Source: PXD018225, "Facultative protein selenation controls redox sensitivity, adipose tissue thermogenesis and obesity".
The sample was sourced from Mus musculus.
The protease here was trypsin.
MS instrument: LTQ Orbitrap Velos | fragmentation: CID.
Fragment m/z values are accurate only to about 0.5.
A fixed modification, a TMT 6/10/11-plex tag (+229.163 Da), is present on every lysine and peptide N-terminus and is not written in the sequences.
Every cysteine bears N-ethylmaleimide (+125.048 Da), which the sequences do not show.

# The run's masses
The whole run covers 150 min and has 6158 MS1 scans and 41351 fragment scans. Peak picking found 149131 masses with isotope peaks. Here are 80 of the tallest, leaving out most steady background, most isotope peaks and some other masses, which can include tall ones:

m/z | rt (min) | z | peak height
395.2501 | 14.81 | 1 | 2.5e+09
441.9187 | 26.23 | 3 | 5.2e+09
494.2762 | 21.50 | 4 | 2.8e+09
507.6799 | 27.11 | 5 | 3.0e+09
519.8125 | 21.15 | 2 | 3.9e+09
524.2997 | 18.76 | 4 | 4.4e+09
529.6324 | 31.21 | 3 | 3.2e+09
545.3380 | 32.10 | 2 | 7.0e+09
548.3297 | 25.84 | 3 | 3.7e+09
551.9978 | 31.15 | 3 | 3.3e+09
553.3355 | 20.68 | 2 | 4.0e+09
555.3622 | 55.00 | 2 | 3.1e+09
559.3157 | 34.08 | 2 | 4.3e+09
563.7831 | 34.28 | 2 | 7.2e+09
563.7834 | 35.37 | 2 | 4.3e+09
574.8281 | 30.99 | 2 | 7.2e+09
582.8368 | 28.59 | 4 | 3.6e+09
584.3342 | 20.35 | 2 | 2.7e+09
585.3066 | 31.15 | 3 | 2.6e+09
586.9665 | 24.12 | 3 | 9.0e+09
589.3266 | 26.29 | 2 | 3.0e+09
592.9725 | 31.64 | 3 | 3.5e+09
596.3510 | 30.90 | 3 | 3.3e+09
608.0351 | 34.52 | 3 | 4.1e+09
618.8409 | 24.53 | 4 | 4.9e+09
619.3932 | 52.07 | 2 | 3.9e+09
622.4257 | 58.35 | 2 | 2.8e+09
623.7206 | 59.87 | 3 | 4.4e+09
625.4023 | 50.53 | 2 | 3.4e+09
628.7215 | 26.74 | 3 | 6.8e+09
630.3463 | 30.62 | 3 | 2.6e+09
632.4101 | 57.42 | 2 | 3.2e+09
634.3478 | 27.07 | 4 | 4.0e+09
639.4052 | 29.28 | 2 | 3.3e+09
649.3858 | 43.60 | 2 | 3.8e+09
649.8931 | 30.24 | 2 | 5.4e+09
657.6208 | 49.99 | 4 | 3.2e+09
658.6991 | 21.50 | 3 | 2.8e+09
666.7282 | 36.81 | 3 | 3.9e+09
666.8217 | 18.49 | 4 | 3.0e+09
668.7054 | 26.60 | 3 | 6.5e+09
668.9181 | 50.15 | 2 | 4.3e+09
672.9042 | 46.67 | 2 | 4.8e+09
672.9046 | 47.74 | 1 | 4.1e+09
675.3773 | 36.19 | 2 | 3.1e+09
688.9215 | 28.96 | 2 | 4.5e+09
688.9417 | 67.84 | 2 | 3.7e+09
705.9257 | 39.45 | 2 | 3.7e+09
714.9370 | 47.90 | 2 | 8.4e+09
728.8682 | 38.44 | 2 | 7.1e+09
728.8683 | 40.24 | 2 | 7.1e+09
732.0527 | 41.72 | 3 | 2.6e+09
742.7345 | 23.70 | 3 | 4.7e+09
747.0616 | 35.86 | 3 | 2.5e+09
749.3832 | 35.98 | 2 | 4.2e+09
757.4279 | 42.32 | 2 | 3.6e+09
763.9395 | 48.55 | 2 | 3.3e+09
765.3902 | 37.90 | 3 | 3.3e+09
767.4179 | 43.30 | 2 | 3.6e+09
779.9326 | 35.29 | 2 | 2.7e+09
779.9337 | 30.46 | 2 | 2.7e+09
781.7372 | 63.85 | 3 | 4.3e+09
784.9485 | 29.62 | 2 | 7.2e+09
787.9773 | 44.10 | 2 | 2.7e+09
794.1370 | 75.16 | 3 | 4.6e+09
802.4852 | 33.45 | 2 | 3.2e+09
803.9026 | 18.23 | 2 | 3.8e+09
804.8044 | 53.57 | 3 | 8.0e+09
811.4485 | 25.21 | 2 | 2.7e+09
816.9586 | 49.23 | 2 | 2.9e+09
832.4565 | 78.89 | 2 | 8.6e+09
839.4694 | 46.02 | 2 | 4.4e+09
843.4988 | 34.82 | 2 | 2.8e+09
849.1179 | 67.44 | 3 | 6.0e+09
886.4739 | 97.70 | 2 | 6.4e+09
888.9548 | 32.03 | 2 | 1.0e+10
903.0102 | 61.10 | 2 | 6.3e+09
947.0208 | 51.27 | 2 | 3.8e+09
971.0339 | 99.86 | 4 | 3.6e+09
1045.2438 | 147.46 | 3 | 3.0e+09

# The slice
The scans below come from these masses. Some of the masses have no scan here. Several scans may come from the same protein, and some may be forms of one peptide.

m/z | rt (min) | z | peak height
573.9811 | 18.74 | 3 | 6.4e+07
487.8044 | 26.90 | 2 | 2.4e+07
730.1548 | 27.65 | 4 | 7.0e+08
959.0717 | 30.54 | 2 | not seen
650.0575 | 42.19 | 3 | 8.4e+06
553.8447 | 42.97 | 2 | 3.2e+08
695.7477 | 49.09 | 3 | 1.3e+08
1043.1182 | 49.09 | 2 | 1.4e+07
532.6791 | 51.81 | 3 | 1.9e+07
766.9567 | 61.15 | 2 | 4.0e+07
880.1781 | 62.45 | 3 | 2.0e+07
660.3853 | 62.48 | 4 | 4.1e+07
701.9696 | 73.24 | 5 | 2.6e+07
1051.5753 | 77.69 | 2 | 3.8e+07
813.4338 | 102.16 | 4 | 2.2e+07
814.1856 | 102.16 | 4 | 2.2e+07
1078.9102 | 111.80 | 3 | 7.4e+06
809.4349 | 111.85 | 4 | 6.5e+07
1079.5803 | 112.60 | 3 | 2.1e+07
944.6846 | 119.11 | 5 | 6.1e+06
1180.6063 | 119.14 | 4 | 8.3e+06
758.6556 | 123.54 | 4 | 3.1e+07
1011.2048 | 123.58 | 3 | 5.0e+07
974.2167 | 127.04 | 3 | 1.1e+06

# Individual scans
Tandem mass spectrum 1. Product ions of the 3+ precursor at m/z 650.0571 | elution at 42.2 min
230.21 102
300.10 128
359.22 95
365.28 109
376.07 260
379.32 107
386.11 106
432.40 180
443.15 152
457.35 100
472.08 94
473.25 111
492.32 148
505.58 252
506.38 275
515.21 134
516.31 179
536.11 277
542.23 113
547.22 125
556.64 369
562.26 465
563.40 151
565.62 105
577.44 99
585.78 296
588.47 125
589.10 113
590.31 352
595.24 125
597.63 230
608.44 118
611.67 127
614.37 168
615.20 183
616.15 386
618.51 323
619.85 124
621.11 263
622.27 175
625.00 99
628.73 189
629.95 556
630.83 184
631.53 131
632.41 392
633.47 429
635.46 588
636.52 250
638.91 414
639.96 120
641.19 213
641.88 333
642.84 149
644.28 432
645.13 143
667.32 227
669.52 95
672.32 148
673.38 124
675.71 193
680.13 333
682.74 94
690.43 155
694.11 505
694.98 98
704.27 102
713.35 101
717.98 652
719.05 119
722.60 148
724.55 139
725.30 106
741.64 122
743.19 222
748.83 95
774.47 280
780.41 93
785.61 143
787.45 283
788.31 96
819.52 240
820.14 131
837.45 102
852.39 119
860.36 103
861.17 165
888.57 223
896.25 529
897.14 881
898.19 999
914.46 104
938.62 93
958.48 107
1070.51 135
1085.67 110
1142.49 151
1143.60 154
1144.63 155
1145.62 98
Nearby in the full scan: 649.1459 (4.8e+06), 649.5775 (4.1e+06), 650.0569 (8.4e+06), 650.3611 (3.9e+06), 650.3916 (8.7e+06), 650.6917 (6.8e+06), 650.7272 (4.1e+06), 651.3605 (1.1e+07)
Candidate peptides:
#1 KYLFTFQGEK | 0.99
From: Exostosin-like 3 (Extl3, Q9WVL6)
Fragment annotation: 562.26 y(3)+ +GEK; 690.43 y(4)+ +Q; 837.45 y(5)+ +F; 938.62 y(6)+ +T; 1085.67 y(7)+ +F; 432.40 b(3)++ +KYL; 556.64 b(5)++ +FT; 629.95 b(6)++ +F; 694.11 b(7)++ +Q; 722.60 b(8)++ or a(2)+; 644.28 prec-H2O+++; 563.40 y(3)+ isotope

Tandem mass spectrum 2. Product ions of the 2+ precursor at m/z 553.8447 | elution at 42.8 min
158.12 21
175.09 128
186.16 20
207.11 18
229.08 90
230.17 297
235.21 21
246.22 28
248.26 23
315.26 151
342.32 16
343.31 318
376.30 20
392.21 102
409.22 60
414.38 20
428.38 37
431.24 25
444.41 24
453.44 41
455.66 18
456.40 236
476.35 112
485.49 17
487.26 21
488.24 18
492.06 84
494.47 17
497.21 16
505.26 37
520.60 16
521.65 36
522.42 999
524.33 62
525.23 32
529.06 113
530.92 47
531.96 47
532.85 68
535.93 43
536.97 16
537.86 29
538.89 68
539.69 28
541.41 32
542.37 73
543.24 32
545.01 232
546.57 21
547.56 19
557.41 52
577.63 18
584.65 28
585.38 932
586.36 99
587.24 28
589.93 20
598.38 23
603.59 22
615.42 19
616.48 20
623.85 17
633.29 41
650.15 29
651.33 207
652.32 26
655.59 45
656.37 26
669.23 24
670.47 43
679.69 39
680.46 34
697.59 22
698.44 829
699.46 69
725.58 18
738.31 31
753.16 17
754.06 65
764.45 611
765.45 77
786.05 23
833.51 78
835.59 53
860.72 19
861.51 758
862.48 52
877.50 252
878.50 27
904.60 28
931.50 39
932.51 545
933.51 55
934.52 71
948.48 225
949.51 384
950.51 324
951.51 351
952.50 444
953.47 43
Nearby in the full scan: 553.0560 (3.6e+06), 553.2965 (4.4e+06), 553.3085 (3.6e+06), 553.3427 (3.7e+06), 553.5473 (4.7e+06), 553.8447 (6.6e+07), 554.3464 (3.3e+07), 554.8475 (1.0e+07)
Candidate peptides:
#1 ILELYAR | 0.70
#2 LLELYAR | 0.30
I/L variants: identical fragment masses.
From: Bifunctional glutamate/proline--tRNA ligase (Eprs1, Q8CGC7) (or a close relative)
Fragment annotation (top candidate): 175.09 y(1)+ +R; 246.22 y(2)+ +A; 409.22 y(3)+ +Y; 522.42 y(4)+ +L; 651.33 y(5)+ +E; 764.45 y(6)+ +L; 343.31 b(1)+ +I; 456.40 b(2)+ +L; 585.38 b(3)+ +E; 698.44 b(4)+ +L; 861.51 b(5)+ +Y; 932.51 b(6)+ +A; 158.12 y(1)-NH3+; 229.08 y(2)-NH3+; 392.21 y(3)-NH3+; 505.26 y(4)-NH3+; 633.29 y(5)-H2O+; 315.26 a(1)+; 428.38 a(2)+; 557.41 a(3)+; 670.47 a(4)+; 833.51 a(5)+; 904.60 a(6)+; 545.01 prec-H2O++; 586.36 b(3)+ isotope; 652.32 y(5)+ isotope; 699.46 b(4)+ isotope; 765.45 y(6)+ isotope; 862.48 b(5)+ isotope; 933.51 b(6)+ isotope

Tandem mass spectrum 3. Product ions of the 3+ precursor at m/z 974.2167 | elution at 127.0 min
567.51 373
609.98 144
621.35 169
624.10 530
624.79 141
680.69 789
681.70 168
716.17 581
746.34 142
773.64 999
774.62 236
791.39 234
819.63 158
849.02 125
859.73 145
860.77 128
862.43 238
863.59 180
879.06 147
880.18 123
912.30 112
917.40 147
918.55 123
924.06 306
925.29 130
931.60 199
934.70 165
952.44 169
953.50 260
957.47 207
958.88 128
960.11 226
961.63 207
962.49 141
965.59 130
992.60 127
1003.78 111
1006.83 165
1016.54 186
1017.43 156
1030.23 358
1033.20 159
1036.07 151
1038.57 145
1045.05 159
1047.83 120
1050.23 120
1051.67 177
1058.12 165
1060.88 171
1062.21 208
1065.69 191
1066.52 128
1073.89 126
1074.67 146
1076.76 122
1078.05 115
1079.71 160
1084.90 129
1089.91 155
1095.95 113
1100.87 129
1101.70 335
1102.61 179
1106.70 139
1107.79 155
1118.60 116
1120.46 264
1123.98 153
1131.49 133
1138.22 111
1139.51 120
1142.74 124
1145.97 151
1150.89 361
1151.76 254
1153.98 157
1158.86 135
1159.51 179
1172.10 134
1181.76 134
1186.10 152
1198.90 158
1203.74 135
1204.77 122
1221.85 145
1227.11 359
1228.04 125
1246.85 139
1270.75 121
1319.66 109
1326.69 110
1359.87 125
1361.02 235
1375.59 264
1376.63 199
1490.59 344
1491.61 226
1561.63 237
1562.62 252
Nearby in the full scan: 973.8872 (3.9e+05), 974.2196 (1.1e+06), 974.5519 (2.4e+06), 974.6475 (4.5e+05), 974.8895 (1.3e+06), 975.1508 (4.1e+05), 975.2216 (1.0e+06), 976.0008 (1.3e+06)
Candidate peptides:
#1 LRPGLAAGPALIAN(deam)GDELVAAVWPYR | 0.90
From: Endoplasmic reticulum transmembrane helix translocase (Atp13a1, Q9EPE9)
Fragment annotation: 621.35 y(4)+; 791.39 y(6)+ +AV; 862.43 y(7)+ +A; 1074.67 y(9)+ +LV; 1203.74 y(10)+ +E; 1375.59 y(12)+ +GD; 1490.59 y(13)+ +N(deam); 1561.63 y(14)+ +A; 1006.83 y(19)++; 1078.05 y(21)++ +AA; 965.59 b(8)+; 567.51 b(10)++ +PA; 624.10 b(11)++ +L; 1359.87 b(12)+ +I; 680.69 b(12)++; 716.17 b(13)++ +A; 773.64 b(14)++ +N(deam); 859.73 b(16)++ +GD; 924.06 b(17)++ +E; 1030.23 b(19)++ +LV; 1065.69 b(20)++ +A; 1150.89 b(22)++ +AV; 1204.77 y(10)+ isotope; 1376.63 y(12)+ isotope; 1491.61 y(13)+ isotope; 1562.62 y(14)+ isotope

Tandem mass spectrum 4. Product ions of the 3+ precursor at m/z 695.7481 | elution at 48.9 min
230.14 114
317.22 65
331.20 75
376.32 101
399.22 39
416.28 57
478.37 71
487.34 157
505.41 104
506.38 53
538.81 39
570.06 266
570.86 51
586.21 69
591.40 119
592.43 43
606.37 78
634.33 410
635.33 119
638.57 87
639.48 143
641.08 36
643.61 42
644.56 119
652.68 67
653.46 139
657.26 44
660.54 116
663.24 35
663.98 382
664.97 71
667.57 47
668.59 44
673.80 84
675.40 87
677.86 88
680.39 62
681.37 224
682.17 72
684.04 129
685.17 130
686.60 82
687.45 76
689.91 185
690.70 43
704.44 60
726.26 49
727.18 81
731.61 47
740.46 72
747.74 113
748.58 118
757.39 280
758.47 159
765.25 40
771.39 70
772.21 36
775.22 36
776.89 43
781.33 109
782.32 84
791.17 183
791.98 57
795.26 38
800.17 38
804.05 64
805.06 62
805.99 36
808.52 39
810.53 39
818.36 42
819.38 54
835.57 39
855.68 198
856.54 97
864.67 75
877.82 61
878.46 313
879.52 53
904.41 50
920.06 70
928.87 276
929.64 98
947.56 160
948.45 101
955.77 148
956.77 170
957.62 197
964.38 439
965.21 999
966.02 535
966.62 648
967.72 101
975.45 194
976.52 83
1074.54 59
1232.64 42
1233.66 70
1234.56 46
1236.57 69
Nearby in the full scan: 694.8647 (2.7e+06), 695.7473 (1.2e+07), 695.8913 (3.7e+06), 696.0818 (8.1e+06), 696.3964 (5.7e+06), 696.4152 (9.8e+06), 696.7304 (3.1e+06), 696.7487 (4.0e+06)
Candidate peptides:
#1 TFILNEKFEEK | 0.98
From: Small ribosomal subunit protein mS39 (Ptcd3, Q14C51)
Fragment annotation: 376.32 y(1)+ +K; 505.41 y(2)+ +E; 634.33 y(3)+ +E; 781.33 y(4)+ +F; 570.06 y(5)++ +K; 747.74 y(8)++ +LNE; 878.46 y(10)++ +FI; 331.20 b(1)+ +T; 478.37 b(2)+ +F; 591.40 b(3)+ +I; 704.44 b(4)+ +L; 818.36 b(5)+ +N; 947.56 b(6)+ +E; 791.17 b(9)++ +KFE; 855.68 b(10)++ +E; 487.34 y(2)-H2O+; 689.91 prec-H2O+++; 592.43 b(3)+ isotope; 635.33 y(3)+ isotope; 948.45 b(6)+ isotope

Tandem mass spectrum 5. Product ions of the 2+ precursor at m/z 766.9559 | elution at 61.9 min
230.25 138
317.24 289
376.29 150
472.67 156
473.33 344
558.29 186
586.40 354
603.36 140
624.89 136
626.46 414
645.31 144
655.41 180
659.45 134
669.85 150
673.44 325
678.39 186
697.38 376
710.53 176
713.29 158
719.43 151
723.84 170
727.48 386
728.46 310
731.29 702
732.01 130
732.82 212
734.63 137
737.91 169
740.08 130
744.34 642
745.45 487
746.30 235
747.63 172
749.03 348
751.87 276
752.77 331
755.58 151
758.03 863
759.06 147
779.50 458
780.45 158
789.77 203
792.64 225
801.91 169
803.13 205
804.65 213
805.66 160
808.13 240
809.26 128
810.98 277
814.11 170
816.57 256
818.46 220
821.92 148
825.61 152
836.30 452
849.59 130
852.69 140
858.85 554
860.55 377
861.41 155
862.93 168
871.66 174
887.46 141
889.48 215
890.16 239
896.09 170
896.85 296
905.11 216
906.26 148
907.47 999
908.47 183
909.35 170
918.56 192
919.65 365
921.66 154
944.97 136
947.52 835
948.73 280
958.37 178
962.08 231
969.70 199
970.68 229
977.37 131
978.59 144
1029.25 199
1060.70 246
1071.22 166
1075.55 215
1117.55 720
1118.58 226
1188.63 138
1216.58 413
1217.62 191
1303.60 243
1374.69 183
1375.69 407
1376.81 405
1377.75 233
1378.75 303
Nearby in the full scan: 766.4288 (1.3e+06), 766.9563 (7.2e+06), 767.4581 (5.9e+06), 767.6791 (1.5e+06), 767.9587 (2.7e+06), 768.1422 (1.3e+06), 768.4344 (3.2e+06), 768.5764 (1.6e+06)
Candidate peptides:
#1 SVGLSYAPALLGR | 0.99
From: Solute carrier family 25 member 16 (Slc25a16, Q8C0K5)
Fragment annotation: 626.46 y(6)+; 697.38 y(7)+ +A; 860.55 y(8)+ +Y; 947.52 y(9)+ +S; 1060.70 y(10)+ +L; 1117.55 y(11)+ +G; 1216.58 y(12)+ +V; 317.24 b(1)+ +S; 473.33 b(3)+ +VG; 586.40 b(4)+ +L; 673.44 b(5)+ +S; 907.47 b(7)+ +YA; 1075.55 b(9)+ +PA; 1188.63 b(10)+ +L; 655.41 b(5)-H2O+; 818.46 b(6)-H2O+; 889.48 b(7)-H2O+; 558.29 a(4)+; 645.31 a(5)+; 758.03 prec-H2O++; 861.41 y(8)+ isotope; 908.47 b(7)+ isotope; 1118.58 y(11)+ isotope; 1217.62 y(12)+ isotope

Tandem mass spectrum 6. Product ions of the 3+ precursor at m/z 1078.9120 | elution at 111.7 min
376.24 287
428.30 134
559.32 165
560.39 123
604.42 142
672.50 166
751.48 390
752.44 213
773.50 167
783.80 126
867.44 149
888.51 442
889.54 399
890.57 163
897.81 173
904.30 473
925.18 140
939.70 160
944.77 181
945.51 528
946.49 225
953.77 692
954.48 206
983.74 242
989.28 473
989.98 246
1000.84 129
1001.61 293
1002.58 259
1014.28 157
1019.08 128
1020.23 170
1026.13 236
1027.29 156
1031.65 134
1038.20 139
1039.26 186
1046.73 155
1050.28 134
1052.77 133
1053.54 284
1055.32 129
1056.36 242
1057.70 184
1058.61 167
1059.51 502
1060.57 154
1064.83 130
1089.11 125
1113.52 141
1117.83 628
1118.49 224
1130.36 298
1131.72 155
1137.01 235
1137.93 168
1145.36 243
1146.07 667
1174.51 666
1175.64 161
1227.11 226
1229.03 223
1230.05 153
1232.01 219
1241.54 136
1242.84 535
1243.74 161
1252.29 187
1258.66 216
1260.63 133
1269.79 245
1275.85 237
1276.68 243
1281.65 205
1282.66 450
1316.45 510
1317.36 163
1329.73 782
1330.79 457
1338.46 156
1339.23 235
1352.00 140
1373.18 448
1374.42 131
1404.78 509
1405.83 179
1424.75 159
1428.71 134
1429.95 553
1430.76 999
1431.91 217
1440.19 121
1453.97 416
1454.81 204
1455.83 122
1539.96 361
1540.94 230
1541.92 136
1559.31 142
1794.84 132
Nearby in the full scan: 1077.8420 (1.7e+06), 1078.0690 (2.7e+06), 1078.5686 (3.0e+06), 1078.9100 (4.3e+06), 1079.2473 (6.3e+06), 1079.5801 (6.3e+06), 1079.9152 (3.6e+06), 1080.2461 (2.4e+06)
Candidate peptides:
#1 VVMITGDNPLTACHVAQELHFIDK | 0.99
From: Endoplasmic reticulum transmembrane helix translocase (Atp13a1, Q9EPE9)
Fragment annotation: 376.24 y(1)+ +K; 604.42 y(3)+ +ID; 751.48 y(4)+ +F; 888.51 y(5)+ +H; 1001.61 y(6)+ +L; 1258.66 y(8)+ +QE; 1329.73 y(9)+ +A; 1428.71 y(10)+ +V; 983.74 y(14)++; 1146.07 y(17)++ +NPL; 1453.97 y(23)++; 428.30 b(2)+ +VV; 559.32 b(3)+ +M; 672.50 b(4)+ +I; 773.50 b(5)+ +T; 945.51 b(7)+ +GD; 1059.51 b(8)+ +N; 1269.79 b(10)+ +PL; 904.30 b(14)++; 989.28 b(16)++ +VA; 1117.83 b(18)++ +QE; 1174.51 b(19)++ +L; 1242.84 b(20)++ +H; 1316.45 b(21)++ +F; 1373.18 b(22)++ +I; 1429.95 b(23)++ +D; 953.77 b(15)++ or b(23)+++; 752.44 y(4)+ isotope; 946.49 b(7)+ isotope; 1060.57 b(8)+ isotope; 1330.79 y(9)+ isotope

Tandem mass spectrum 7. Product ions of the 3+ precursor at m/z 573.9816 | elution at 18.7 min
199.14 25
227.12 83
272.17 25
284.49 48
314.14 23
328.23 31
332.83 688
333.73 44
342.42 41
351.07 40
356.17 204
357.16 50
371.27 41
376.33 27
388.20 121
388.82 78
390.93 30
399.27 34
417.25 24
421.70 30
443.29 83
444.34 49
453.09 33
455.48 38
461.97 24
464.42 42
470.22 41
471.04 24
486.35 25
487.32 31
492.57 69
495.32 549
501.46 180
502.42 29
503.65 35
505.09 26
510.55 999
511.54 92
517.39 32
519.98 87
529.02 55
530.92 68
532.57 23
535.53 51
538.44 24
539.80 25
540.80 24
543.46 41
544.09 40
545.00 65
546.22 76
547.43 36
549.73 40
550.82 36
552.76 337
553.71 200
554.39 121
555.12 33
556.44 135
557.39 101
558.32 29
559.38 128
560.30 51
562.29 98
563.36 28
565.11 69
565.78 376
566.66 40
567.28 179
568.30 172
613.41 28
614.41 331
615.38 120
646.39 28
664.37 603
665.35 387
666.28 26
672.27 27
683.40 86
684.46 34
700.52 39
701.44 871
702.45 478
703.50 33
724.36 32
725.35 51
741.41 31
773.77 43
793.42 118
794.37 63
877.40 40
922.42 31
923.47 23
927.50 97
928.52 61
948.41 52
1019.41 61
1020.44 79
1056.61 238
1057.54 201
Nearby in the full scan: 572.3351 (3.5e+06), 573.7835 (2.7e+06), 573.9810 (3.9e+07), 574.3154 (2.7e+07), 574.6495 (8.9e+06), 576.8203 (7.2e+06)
Candidate peptides:
#1 SALLSPEEPPASHR | 0.99
From: Endoplasmic reticulum transmembrane helix translocase (Atp13a1, Q9EPE9)
Fragment annotation: 399.27 y(3)+ +SHR; 470.22 y(4)+ +A; 567.28 y(5)+ +P; 664.37 y(6)+ +P; 332.83 y(6)++; 793.42 y(7)+ +E; 922.42 y(8)+ +E; 1019.41 y(9)+ +P; 510.55 y(9)++; 388.20 b(2)+ +SA; 614.41 b(4)+ +LL; 701.44 b(5)+ +S; 927.50 b(7)+ +PE; 1056.61 b(8)+ +E; 646.39 y(6)-H2O+; 683.40 b(5)-H2O+; 519.98 b(8)-H2O++; 501.46 b(3)+ or y(9)-H2O++; 615.38 b(4)+ isotope; 684.46 b(5)-H2O+ isotope; 794.37 y(7)+ isotope; 923.47 y(8)+ isotope; 928.52 b(7)+ isotope; 1057.54 b(8)+ isotope

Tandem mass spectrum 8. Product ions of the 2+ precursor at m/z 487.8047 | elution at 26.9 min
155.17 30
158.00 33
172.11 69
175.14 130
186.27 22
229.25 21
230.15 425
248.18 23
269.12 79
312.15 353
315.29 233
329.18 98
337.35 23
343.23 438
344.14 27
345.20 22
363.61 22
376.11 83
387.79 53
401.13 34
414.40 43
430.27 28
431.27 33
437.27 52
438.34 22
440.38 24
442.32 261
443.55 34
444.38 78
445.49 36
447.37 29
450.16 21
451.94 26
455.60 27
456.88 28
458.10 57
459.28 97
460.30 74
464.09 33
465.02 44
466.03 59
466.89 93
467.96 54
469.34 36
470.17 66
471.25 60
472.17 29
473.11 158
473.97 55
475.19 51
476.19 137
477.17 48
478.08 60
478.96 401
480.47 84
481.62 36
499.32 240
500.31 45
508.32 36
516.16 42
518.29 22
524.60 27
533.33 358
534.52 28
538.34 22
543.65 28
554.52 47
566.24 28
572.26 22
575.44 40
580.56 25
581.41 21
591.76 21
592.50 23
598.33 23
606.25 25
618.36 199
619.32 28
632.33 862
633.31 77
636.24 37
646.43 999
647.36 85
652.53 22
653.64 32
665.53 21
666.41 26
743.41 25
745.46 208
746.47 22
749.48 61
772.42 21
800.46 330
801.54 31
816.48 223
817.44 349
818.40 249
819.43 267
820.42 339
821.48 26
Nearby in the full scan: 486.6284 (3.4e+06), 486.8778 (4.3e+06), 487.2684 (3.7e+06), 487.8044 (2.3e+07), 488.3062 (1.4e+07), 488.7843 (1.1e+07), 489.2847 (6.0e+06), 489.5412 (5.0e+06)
Candidate peptides:
#1 IVGFPGR | 0.99
From: Exostosin-like 3 (Extl3, Q9WVL6)
Fragment annotation: 175.14 y(1)+ +R; 329.18 y(3)+ +PG; 476.19 y(4)+ +F; 533.33 y(5)+ +G; 632.33 y(6)+ +V; 343.23 b(1)+ +I; 442.32 b(2)+ +V; 499.32 b(3)+ +G; 646.43 b(4)+ +F; 743.41 b(5)+ +P; 800.46 b(6)+ +G; 312.15 y(3)-NH3+; 459.28 y(4)-NH3+; 315.29 a(1)+; 414.40 a(2)+; 618.36 a(4)+; 478.96 prec-H2O++; 477.17 y(4)+ isotope; 500.31 b(3)+ isotope; 534.52 y(5)+ isotope; 633.31 y(6)+ isotope; 647.36 b(4)+ isotope; 801.54 b(6)+ isotope

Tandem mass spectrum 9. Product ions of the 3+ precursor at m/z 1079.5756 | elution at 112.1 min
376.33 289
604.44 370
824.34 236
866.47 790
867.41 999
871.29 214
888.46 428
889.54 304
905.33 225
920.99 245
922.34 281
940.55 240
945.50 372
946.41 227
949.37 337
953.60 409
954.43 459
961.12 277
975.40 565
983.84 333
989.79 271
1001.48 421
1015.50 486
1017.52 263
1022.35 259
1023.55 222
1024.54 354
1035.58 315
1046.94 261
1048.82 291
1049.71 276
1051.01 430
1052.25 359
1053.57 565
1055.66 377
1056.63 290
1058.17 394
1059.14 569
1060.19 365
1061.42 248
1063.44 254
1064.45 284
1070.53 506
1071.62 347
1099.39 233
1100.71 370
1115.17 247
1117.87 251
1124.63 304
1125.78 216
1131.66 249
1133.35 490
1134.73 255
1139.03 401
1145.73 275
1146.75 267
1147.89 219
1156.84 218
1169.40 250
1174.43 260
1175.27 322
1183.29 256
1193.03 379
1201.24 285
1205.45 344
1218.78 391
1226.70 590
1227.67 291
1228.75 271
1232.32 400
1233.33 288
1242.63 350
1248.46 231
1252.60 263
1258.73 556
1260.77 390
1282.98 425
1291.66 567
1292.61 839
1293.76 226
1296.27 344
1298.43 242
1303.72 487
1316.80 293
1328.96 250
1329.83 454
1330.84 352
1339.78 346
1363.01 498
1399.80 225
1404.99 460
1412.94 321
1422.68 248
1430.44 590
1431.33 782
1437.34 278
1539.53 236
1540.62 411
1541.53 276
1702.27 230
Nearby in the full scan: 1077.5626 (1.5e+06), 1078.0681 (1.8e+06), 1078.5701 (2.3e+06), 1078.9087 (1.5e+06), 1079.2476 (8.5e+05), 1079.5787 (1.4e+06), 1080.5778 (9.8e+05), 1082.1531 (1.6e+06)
Candidate peptides:
#1 VVMITGDN(deam)PLTACHVAQELHFIDK via the M+1 peak | 0.50
#2 VVMITGDNPLTACHVAQ(deam)ELHFIDK via the M+1 peak | 0.15
From: Endoplasmic reticulum transmembrane helix translocase (Atp13a1, Q9EPE9), if the peptide is right
Fragment annotation (top candidate): 376.33 y(1)+ +K; 604.44 y(3)+ +ID; 888.46 y(5)+ +HF; 1001.48 y(6)+ +L; 1258.73 y(8)+ +QE; 1329.83 y(9)+ +A; 983.84 y(14)++; 1232.32 y(19)++; 1282.98 y(20)++ +T; 1404.99 y(22)++ +MI; 945.50 b(7)+; 989.79 b(16)++; 1053.57 b(17)++ +Q; 1117.87 b(18)++ +E; 1174.43 b(19)++ +L; 1316.80 b(21)++ +HF; 1252.60 b(10)-H2O+; 954.43 b(15)++ or b(23)+++; 889.54 y(5)+ isotope; 946.41 b(7)+ isotope; 1330.84 y(9)+ isotope

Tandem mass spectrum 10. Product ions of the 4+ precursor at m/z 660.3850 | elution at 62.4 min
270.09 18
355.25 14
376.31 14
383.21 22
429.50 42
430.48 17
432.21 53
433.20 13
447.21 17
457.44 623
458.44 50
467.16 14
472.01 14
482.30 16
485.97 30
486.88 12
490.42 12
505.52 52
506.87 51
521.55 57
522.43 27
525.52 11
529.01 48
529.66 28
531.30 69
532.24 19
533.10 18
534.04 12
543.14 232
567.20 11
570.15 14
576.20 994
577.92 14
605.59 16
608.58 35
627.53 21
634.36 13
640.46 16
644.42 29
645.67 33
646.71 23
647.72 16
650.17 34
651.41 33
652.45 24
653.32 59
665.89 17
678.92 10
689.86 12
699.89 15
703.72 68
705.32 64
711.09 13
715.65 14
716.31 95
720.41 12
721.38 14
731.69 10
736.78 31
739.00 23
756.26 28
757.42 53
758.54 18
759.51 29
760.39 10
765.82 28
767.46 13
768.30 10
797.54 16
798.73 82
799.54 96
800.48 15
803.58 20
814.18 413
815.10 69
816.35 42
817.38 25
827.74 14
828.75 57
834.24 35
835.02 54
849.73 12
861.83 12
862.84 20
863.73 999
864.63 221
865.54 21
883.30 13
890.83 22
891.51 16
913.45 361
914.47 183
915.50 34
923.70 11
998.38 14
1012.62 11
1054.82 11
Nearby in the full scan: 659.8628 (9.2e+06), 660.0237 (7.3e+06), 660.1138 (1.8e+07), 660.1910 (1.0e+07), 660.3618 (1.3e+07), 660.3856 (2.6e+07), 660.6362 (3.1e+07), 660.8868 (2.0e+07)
Candidate peptides:
#1 KWRPVASDDIVPGDIVSIGR | 0.99
From: Endoplasmic reticulum transmembrane helix translocase (Atp13a1, Q9EPE9)
Fragment annotation: 432.21 y(4)+; 531.30 y(5)+ +V; 644.42 y(6)+ +I; 759.51 y(7)+ +D; 816.35 y(8)+ +G; 913.45 y(9)+ +P; 457.44 y(9)++; 506.87 y(10)++ +V; 814.18 b(10)++; 543.14 b(10)+++; 863.73 b(11)++ +V; 576.20 b(11)+++; 799.54 y(8)-NH3+; 798.73 y(16)-NH3++; 433.20 y(4)+ isotope; 532.24 y(5)+ isotope; 760.39 y(7)+ isotope; 800.48 y(8)-NH3+ isotope; 817.38 y(8)+ isotope; 914.47 y(9)+ isotope

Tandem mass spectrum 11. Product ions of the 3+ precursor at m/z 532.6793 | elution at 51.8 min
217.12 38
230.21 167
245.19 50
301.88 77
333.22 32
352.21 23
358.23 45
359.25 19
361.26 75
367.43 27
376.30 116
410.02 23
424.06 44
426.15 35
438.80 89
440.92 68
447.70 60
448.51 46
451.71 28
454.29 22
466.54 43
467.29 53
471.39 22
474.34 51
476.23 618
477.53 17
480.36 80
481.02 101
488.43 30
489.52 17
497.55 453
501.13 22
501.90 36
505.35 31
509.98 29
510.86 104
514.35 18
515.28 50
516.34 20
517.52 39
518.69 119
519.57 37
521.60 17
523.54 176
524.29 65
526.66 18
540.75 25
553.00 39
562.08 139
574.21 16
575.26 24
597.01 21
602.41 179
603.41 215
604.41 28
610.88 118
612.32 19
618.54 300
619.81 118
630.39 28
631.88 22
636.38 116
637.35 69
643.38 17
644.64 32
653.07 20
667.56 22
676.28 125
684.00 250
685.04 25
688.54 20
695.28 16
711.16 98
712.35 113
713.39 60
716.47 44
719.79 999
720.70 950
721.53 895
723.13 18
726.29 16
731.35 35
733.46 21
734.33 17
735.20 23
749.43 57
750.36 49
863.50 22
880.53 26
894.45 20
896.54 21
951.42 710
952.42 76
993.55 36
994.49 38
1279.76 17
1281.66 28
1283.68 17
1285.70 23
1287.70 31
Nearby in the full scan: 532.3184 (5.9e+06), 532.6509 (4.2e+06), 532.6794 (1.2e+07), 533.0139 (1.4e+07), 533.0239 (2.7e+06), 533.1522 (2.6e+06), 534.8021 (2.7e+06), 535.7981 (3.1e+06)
Candidate peptides:
#1 MLELFKK | 0.99
From: Small ribosomal subunit protein mS39 (Ptcd3, Q14C51)
Fragment annotation: 376.30 y(1)+ +K; 733.46 y(2)+ +K; 880.53 y(3)+ +F; 993.55 y(4)+ +L; 497.55 y(4)++; 562.08 y(5)++ +E; 618.54 y(6)++ +L; 361.26 b(1)+ +M; 474.34 b(2)+ +L; 603.41 b(3)+ +E; 863.50 b(5)+ +LF; 610.88 b(6)++ +K; 333.22 a(1)+; 575.26 a(3)+; 604.41 b(3)+ isotope

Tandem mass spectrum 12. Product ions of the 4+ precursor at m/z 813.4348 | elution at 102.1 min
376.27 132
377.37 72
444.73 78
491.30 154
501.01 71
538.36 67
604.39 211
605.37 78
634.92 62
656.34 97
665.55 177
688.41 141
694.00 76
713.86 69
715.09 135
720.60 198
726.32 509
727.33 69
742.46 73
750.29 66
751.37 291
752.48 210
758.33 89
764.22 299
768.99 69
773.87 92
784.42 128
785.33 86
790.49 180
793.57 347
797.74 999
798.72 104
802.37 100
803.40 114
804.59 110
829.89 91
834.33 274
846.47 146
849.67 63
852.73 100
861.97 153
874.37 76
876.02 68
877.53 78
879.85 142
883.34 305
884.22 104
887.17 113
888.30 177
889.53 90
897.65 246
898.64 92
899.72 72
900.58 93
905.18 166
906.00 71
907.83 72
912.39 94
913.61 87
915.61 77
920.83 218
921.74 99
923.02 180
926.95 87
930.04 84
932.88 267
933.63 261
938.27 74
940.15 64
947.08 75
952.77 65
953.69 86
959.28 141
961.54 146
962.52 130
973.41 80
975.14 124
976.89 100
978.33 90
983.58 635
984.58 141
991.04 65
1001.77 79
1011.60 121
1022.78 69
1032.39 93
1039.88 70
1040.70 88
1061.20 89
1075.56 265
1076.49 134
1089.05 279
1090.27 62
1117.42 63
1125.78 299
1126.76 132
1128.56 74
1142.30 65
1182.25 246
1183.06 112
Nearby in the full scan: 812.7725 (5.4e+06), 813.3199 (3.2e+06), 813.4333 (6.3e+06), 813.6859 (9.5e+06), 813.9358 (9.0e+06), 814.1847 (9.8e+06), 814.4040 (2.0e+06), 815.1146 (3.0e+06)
Compared with scan 6, this peptide measures about 16.00 Da heavier. The peaks in common include that scan's y(1)+, y(3)+, y(4)+ and y(14)++. Moved by the same mass, divided by the ion's charge: scan 6's b(4)+ to 688.41, b(8)+ to 1075.56, b(18)++ to 1125.78, b(19)++ to 1182.25.
Candidate peptides:
#1 VVM(ox)ITGDNPLTACHVAQELHFIDK | 0.99
From: Endoplasmic reticulum transmembrane helix translocase (Atp13a1, Q9EPE9)
Fragment annotation: 376.27 y(1)+ +K; 491.30 y(2)+ +D; 604.39 y(3)+ +I; 751.37 y(4)+ +F; 444.73 y(5)++ +H; 665.55 y(9)++; 715.09 y(10)++ +V; 897.65 y(12)++ +CH; 932.88 y(13)++ +A; 983.58 y(14)++ +T; 1089.05 y(16)++ +PL; 726.32 y(16)+++; 688.41 b(4)+; 846.47 b(6)+ +TG; 1075.56 b(8)+ +DN; 1061.20 b(17)++; 1125.78 b(18)++ +E; 1182.25 b(19)++ +L; 883.34 b(21)+++ +HF; 961.54 b(7)+ or b(15)++; 605.37 y(3)+ isotope; 1076.49 b(8)+ isotope

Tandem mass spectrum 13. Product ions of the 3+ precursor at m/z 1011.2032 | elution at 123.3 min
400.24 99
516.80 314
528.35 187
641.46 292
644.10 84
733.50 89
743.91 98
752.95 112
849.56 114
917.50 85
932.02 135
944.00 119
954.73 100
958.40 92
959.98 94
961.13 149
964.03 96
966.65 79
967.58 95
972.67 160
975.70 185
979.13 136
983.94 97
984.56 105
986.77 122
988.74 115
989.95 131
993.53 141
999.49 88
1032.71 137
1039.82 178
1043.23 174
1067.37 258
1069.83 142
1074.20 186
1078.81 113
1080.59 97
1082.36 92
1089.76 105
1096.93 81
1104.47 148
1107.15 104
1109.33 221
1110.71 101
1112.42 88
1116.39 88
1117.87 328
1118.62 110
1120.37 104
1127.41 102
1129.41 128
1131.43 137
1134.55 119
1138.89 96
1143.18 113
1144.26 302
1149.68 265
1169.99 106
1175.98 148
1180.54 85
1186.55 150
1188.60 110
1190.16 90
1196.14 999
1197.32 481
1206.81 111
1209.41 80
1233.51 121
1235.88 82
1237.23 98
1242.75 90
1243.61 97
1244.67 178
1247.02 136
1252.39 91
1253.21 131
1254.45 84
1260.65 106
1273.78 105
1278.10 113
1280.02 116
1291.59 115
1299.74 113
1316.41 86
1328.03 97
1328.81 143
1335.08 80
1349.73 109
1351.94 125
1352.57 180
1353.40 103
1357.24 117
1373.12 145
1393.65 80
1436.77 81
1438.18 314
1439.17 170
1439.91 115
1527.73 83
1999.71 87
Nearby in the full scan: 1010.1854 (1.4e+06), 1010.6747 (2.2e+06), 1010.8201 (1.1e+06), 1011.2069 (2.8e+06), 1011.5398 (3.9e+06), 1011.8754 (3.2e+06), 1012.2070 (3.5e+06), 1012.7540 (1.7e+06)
Candidate peptides:
#1 VAQIPFCGEIDCEDWIKK | 0.99
From: Bifunctional glutamate/proline--tRNA ligase (Eprs1, Q8CGC7)
Fragment annotation: 733.50 y(2)+ +KK; 1032.71 y(4)+ +WI; 516.80 y(4)++; 752.95 y(7)++ +CED; 959.98 y(11)++; 1074.20 y(12)++ +C; 1196.14 y(14)++ +PF; 1352.57 y(17)++ +AQI; 400.24 b(2)+ +VA; 528.35 b(3)+ +Q; 641.46 b(4)+ +I; 1299.74 b(9)+; 1527.73 b(11)+ +ID; 1999.71 b(14)+ +CED; 1328.81 b(17)++ +WIK

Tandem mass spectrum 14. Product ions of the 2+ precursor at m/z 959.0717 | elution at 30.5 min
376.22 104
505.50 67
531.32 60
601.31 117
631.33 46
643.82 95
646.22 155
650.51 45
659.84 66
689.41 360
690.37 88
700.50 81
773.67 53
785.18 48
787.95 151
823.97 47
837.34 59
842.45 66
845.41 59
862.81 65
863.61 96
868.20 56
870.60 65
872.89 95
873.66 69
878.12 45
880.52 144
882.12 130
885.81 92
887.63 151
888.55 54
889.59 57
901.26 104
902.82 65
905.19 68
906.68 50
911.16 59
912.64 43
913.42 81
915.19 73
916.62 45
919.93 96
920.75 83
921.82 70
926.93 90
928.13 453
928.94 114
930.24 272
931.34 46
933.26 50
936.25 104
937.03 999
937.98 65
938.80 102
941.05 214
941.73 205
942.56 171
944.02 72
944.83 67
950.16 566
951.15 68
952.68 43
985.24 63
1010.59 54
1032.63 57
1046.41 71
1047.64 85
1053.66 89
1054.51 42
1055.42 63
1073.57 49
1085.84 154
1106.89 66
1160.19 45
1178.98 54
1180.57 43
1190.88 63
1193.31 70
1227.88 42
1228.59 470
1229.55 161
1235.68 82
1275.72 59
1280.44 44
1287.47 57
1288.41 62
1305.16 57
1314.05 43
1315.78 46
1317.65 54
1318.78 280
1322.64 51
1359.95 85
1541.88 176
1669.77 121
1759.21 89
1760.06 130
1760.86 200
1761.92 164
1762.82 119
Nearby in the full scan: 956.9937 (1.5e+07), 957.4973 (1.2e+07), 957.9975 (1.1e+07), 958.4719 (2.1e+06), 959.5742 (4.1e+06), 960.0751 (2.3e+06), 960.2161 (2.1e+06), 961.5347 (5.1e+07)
Candidate peptides:
#1 IKYSYDALEK | 0.99
From: Endoplasmic reticulum transmembrane helix translocase (Atp13a1, Q9EPE9)
Fragment annotation: 376.22 y(1)+ +K; 689.41 y(4)+ +ALE; 787.95 y(9)++; 700.50 b(2)+ +IK; 863.61 b(3)+ +Y; 1228.59 b(6)+ +SYD; 1541.88 b(9)+ +ALE; 601.31 y(3)-NH3+; 845.41 b(3)-H2O+; 950.16 prec-H2O++; 690.37 y(4)+ isotope; 1229.55 b(6)+ isotope

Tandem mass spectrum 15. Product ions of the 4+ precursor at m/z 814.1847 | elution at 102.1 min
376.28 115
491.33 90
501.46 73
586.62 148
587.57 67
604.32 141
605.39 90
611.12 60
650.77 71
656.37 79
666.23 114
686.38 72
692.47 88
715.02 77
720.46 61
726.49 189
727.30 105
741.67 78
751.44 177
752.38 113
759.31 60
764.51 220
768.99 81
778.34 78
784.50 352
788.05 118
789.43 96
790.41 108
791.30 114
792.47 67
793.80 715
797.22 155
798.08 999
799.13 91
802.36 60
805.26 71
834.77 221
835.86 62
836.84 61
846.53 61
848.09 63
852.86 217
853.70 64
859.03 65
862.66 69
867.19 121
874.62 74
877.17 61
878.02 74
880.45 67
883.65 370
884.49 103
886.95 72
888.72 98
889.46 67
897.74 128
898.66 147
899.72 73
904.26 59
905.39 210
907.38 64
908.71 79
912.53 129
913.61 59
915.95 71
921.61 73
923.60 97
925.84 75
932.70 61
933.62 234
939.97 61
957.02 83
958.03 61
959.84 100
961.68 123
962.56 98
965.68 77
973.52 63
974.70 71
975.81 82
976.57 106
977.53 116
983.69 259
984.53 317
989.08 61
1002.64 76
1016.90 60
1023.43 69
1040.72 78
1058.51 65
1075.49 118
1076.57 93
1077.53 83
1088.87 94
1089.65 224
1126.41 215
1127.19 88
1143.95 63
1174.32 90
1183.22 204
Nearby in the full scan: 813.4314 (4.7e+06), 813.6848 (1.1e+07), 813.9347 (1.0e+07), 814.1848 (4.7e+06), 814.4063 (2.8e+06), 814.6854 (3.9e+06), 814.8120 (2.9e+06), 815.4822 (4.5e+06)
Candidate peptides:
#1 VVM(ox)ITGDNPLTACHVAQELHFIDK via the M+3 peak | 0.45
#2 VVM(ox)ITGDN(deam)PLTACHVAQELHFIDK via the M+2 peak | 0.45
#3 VVM(ox)ITGDNPLTACHVAQ(deam)ELHFIDK via the M+2 peak | 0.10
Either deamidation, or the instrument picked a heavier isotope.
From: Endoplasmic reticulum transmembrane helix translocase (Atp13a1, Q9EPE9)
Fragment annotation (top candidate): 376.28 y(1)+ +K; 491.33 y(2)+ +D; 604.32 y(3)+ +I; 751.44 y(4)+ +F; 897.74 y(12)++; 983.69 y(14)++ +TA; 1088.87 y(16)++ +PL; 789.43 b(5)+; 846.53 b(6)+ +G; 1075.49 b(8)+ +DN; 984.53 y(6)-NH3+; 1058.51 b(8)-NH3+; 961.68 b(15)++ or b(7)+; 1076.57 b(8)+ isotope

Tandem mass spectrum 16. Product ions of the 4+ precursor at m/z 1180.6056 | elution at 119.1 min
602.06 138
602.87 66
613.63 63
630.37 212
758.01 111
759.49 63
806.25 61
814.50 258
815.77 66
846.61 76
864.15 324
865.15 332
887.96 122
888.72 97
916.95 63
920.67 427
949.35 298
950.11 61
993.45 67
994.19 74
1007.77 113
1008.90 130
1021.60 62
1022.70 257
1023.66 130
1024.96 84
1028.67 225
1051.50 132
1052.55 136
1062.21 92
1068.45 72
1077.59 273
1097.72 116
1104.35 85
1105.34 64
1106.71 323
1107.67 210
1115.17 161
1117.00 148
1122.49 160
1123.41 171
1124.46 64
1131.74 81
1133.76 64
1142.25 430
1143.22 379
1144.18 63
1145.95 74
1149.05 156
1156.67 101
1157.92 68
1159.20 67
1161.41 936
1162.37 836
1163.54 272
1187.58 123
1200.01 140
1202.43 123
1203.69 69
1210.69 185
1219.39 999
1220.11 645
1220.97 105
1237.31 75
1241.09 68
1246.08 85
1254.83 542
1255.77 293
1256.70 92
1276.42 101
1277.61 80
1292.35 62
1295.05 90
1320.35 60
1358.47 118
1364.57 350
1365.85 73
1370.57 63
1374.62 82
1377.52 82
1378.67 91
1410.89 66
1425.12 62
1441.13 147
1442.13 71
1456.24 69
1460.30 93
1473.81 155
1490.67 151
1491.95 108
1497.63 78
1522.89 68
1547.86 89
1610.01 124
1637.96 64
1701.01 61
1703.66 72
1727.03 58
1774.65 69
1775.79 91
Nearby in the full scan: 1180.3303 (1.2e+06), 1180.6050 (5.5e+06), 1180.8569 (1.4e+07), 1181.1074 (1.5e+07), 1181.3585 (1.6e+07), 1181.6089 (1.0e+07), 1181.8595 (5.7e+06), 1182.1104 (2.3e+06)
Candidate peptides:
#1 ISGLGGMKPNTLVLGFYDDAPPQDHFLTDPAFSEPAEGTR | 0.99
From: Solute carrier family 12 member 9 (Slc12a9, Q99MR3)
Fragment annotation: 630.37 y(6)+; 759.49 y(7)+ +E; 993.45 y(9)+ +FS; 1161.41 y(11)+ +PA; 1276.42 y(12)+ +D; 1377.52 y(13)+ +T; 1490.67 y(14)+ +L; 1637.96 y(15)+ +F; 1774.65 y(16)+ +H; 887.96 y(16)++; 1106.71 y(20)++; 1142.25 y(21)++ +A; 1200.01 y(22)++ +D; 1441.13 y(26)++; 602.06 b(8)++; 758.01 b(11)++ +PNT; 814.50 b(12)++ +L; 1727.03 b(13)+ +V; 864.15 b(13)++; 920.67 b(14)++ +L; 949.35 b(15)++ +G; 1104.35 b(17)++ +FY; 1254.83 b(20)++ +DDA; 1115.17 b(27)+++; 1610.01 b(12)-H2O+; 1219.39 b(19)++ or b(30)+++; 1162.37 y(11)+ isotope; 1277.61 y(12)+ isotope; 1775.79 y(16)+ isotope

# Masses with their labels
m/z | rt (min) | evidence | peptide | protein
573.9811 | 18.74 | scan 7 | SALLSPEEPPASHR | Atp13a1
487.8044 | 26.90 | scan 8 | IVGFPGR | Extl3
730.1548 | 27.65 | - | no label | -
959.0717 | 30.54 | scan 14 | IKYSYDALEK | Atp13a1
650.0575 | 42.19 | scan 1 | KYLFTFQGEK | Extl3
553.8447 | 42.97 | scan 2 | ILELYAR (I or L uncertain) | Eprs1 (or a close relative)
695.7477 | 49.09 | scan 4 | TFILNEKFEEK | Ptcd3
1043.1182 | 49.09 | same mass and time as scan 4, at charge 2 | TFILNEKFEEK | Ptcd3
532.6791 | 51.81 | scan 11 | MLELFKK | Ptcd3
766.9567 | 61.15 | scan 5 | SVGLSYAPALLGR | Slc25a16
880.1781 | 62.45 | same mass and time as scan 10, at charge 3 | KWRPVASDDIVPGDIVSIGR | Atp13a1
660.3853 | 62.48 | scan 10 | KWRPVASDDIVPGDIVSIGR | Atp13a1
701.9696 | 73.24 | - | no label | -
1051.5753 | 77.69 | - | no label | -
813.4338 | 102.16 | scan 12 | VVM(ox)ITGDNPLTACHVAQELHFIDK | Atp13a1
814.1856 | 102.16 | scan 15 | VVM(ox)ITGDNPLTACHVAQELHFIDK via the M+3 peak (uncertain) | Atp13a1
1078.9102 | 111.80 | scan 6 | VVMITGDNPLTACHVAQELHFIDK | Atp13a1
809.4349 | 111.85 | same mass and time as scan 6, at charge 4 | VVMITGDNPLTACHVAQELHFIDK | Atp13a1
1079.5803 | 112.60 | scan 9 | VVMITGDN(deam)PLTACHVAQELHFIDK via the M+1 peak (only a guess) | Atp13a1, if the peptide is right
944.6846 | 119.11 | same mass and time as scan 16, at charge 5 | ISGLGGMKPNTLVLGFYDDAPPQDHFLTDPAFSEPAEGTR | Slc12a9
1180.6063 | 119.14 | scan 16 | ISGLGGMKPNTLVLGFYDDAPPQDHFLTDPAFSEPAEGTR | Slc12a9
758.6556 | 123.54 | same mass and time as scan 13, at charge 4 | VAQIPFCGEIDCEDWIKK | Eprs1
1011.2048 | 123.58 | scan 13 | VAQIPFCGEIDCEDWIKK | Eprs1
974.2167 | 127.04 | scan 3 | LRPGLAAGPALIAN(deam)GDELVAAVWPYR | Atp13a1

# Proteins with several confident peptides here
- Scans 1 and 8: 2 peptides of Exostosin-like 3 (Extl3, Q9WVL6). These scans cover residues 339-348 and 767-773 of its 918 residues.
- Scans 2 and 13: 2 peptides of Bifunctional glutamate/proline--tRNA ligase (Eprs1, Q8CGC7). These scans cover residues 1189-1195 and 1442-1459 of its 1512 residues. 1 of the peptides could also come from a close relative.
- Scans 3, 6, 7, 10, 12, 14 and 15: 5 peptides of Endoplasmic reticulum transmembrane helix translocase (Atp13a1, Q9EPE9). These scans cover residues 29-54, 174-183, 305-324, 740-763 and 914-927 of its 1200 residues. Scan 9 may belong here too.
- Scans 4 and 11: 2 peptides of Small ribosomal subunit protein mS39 (Ptcd3, Q14C51). These scans cover residues 301-311 and 595-601 of its 685 residues.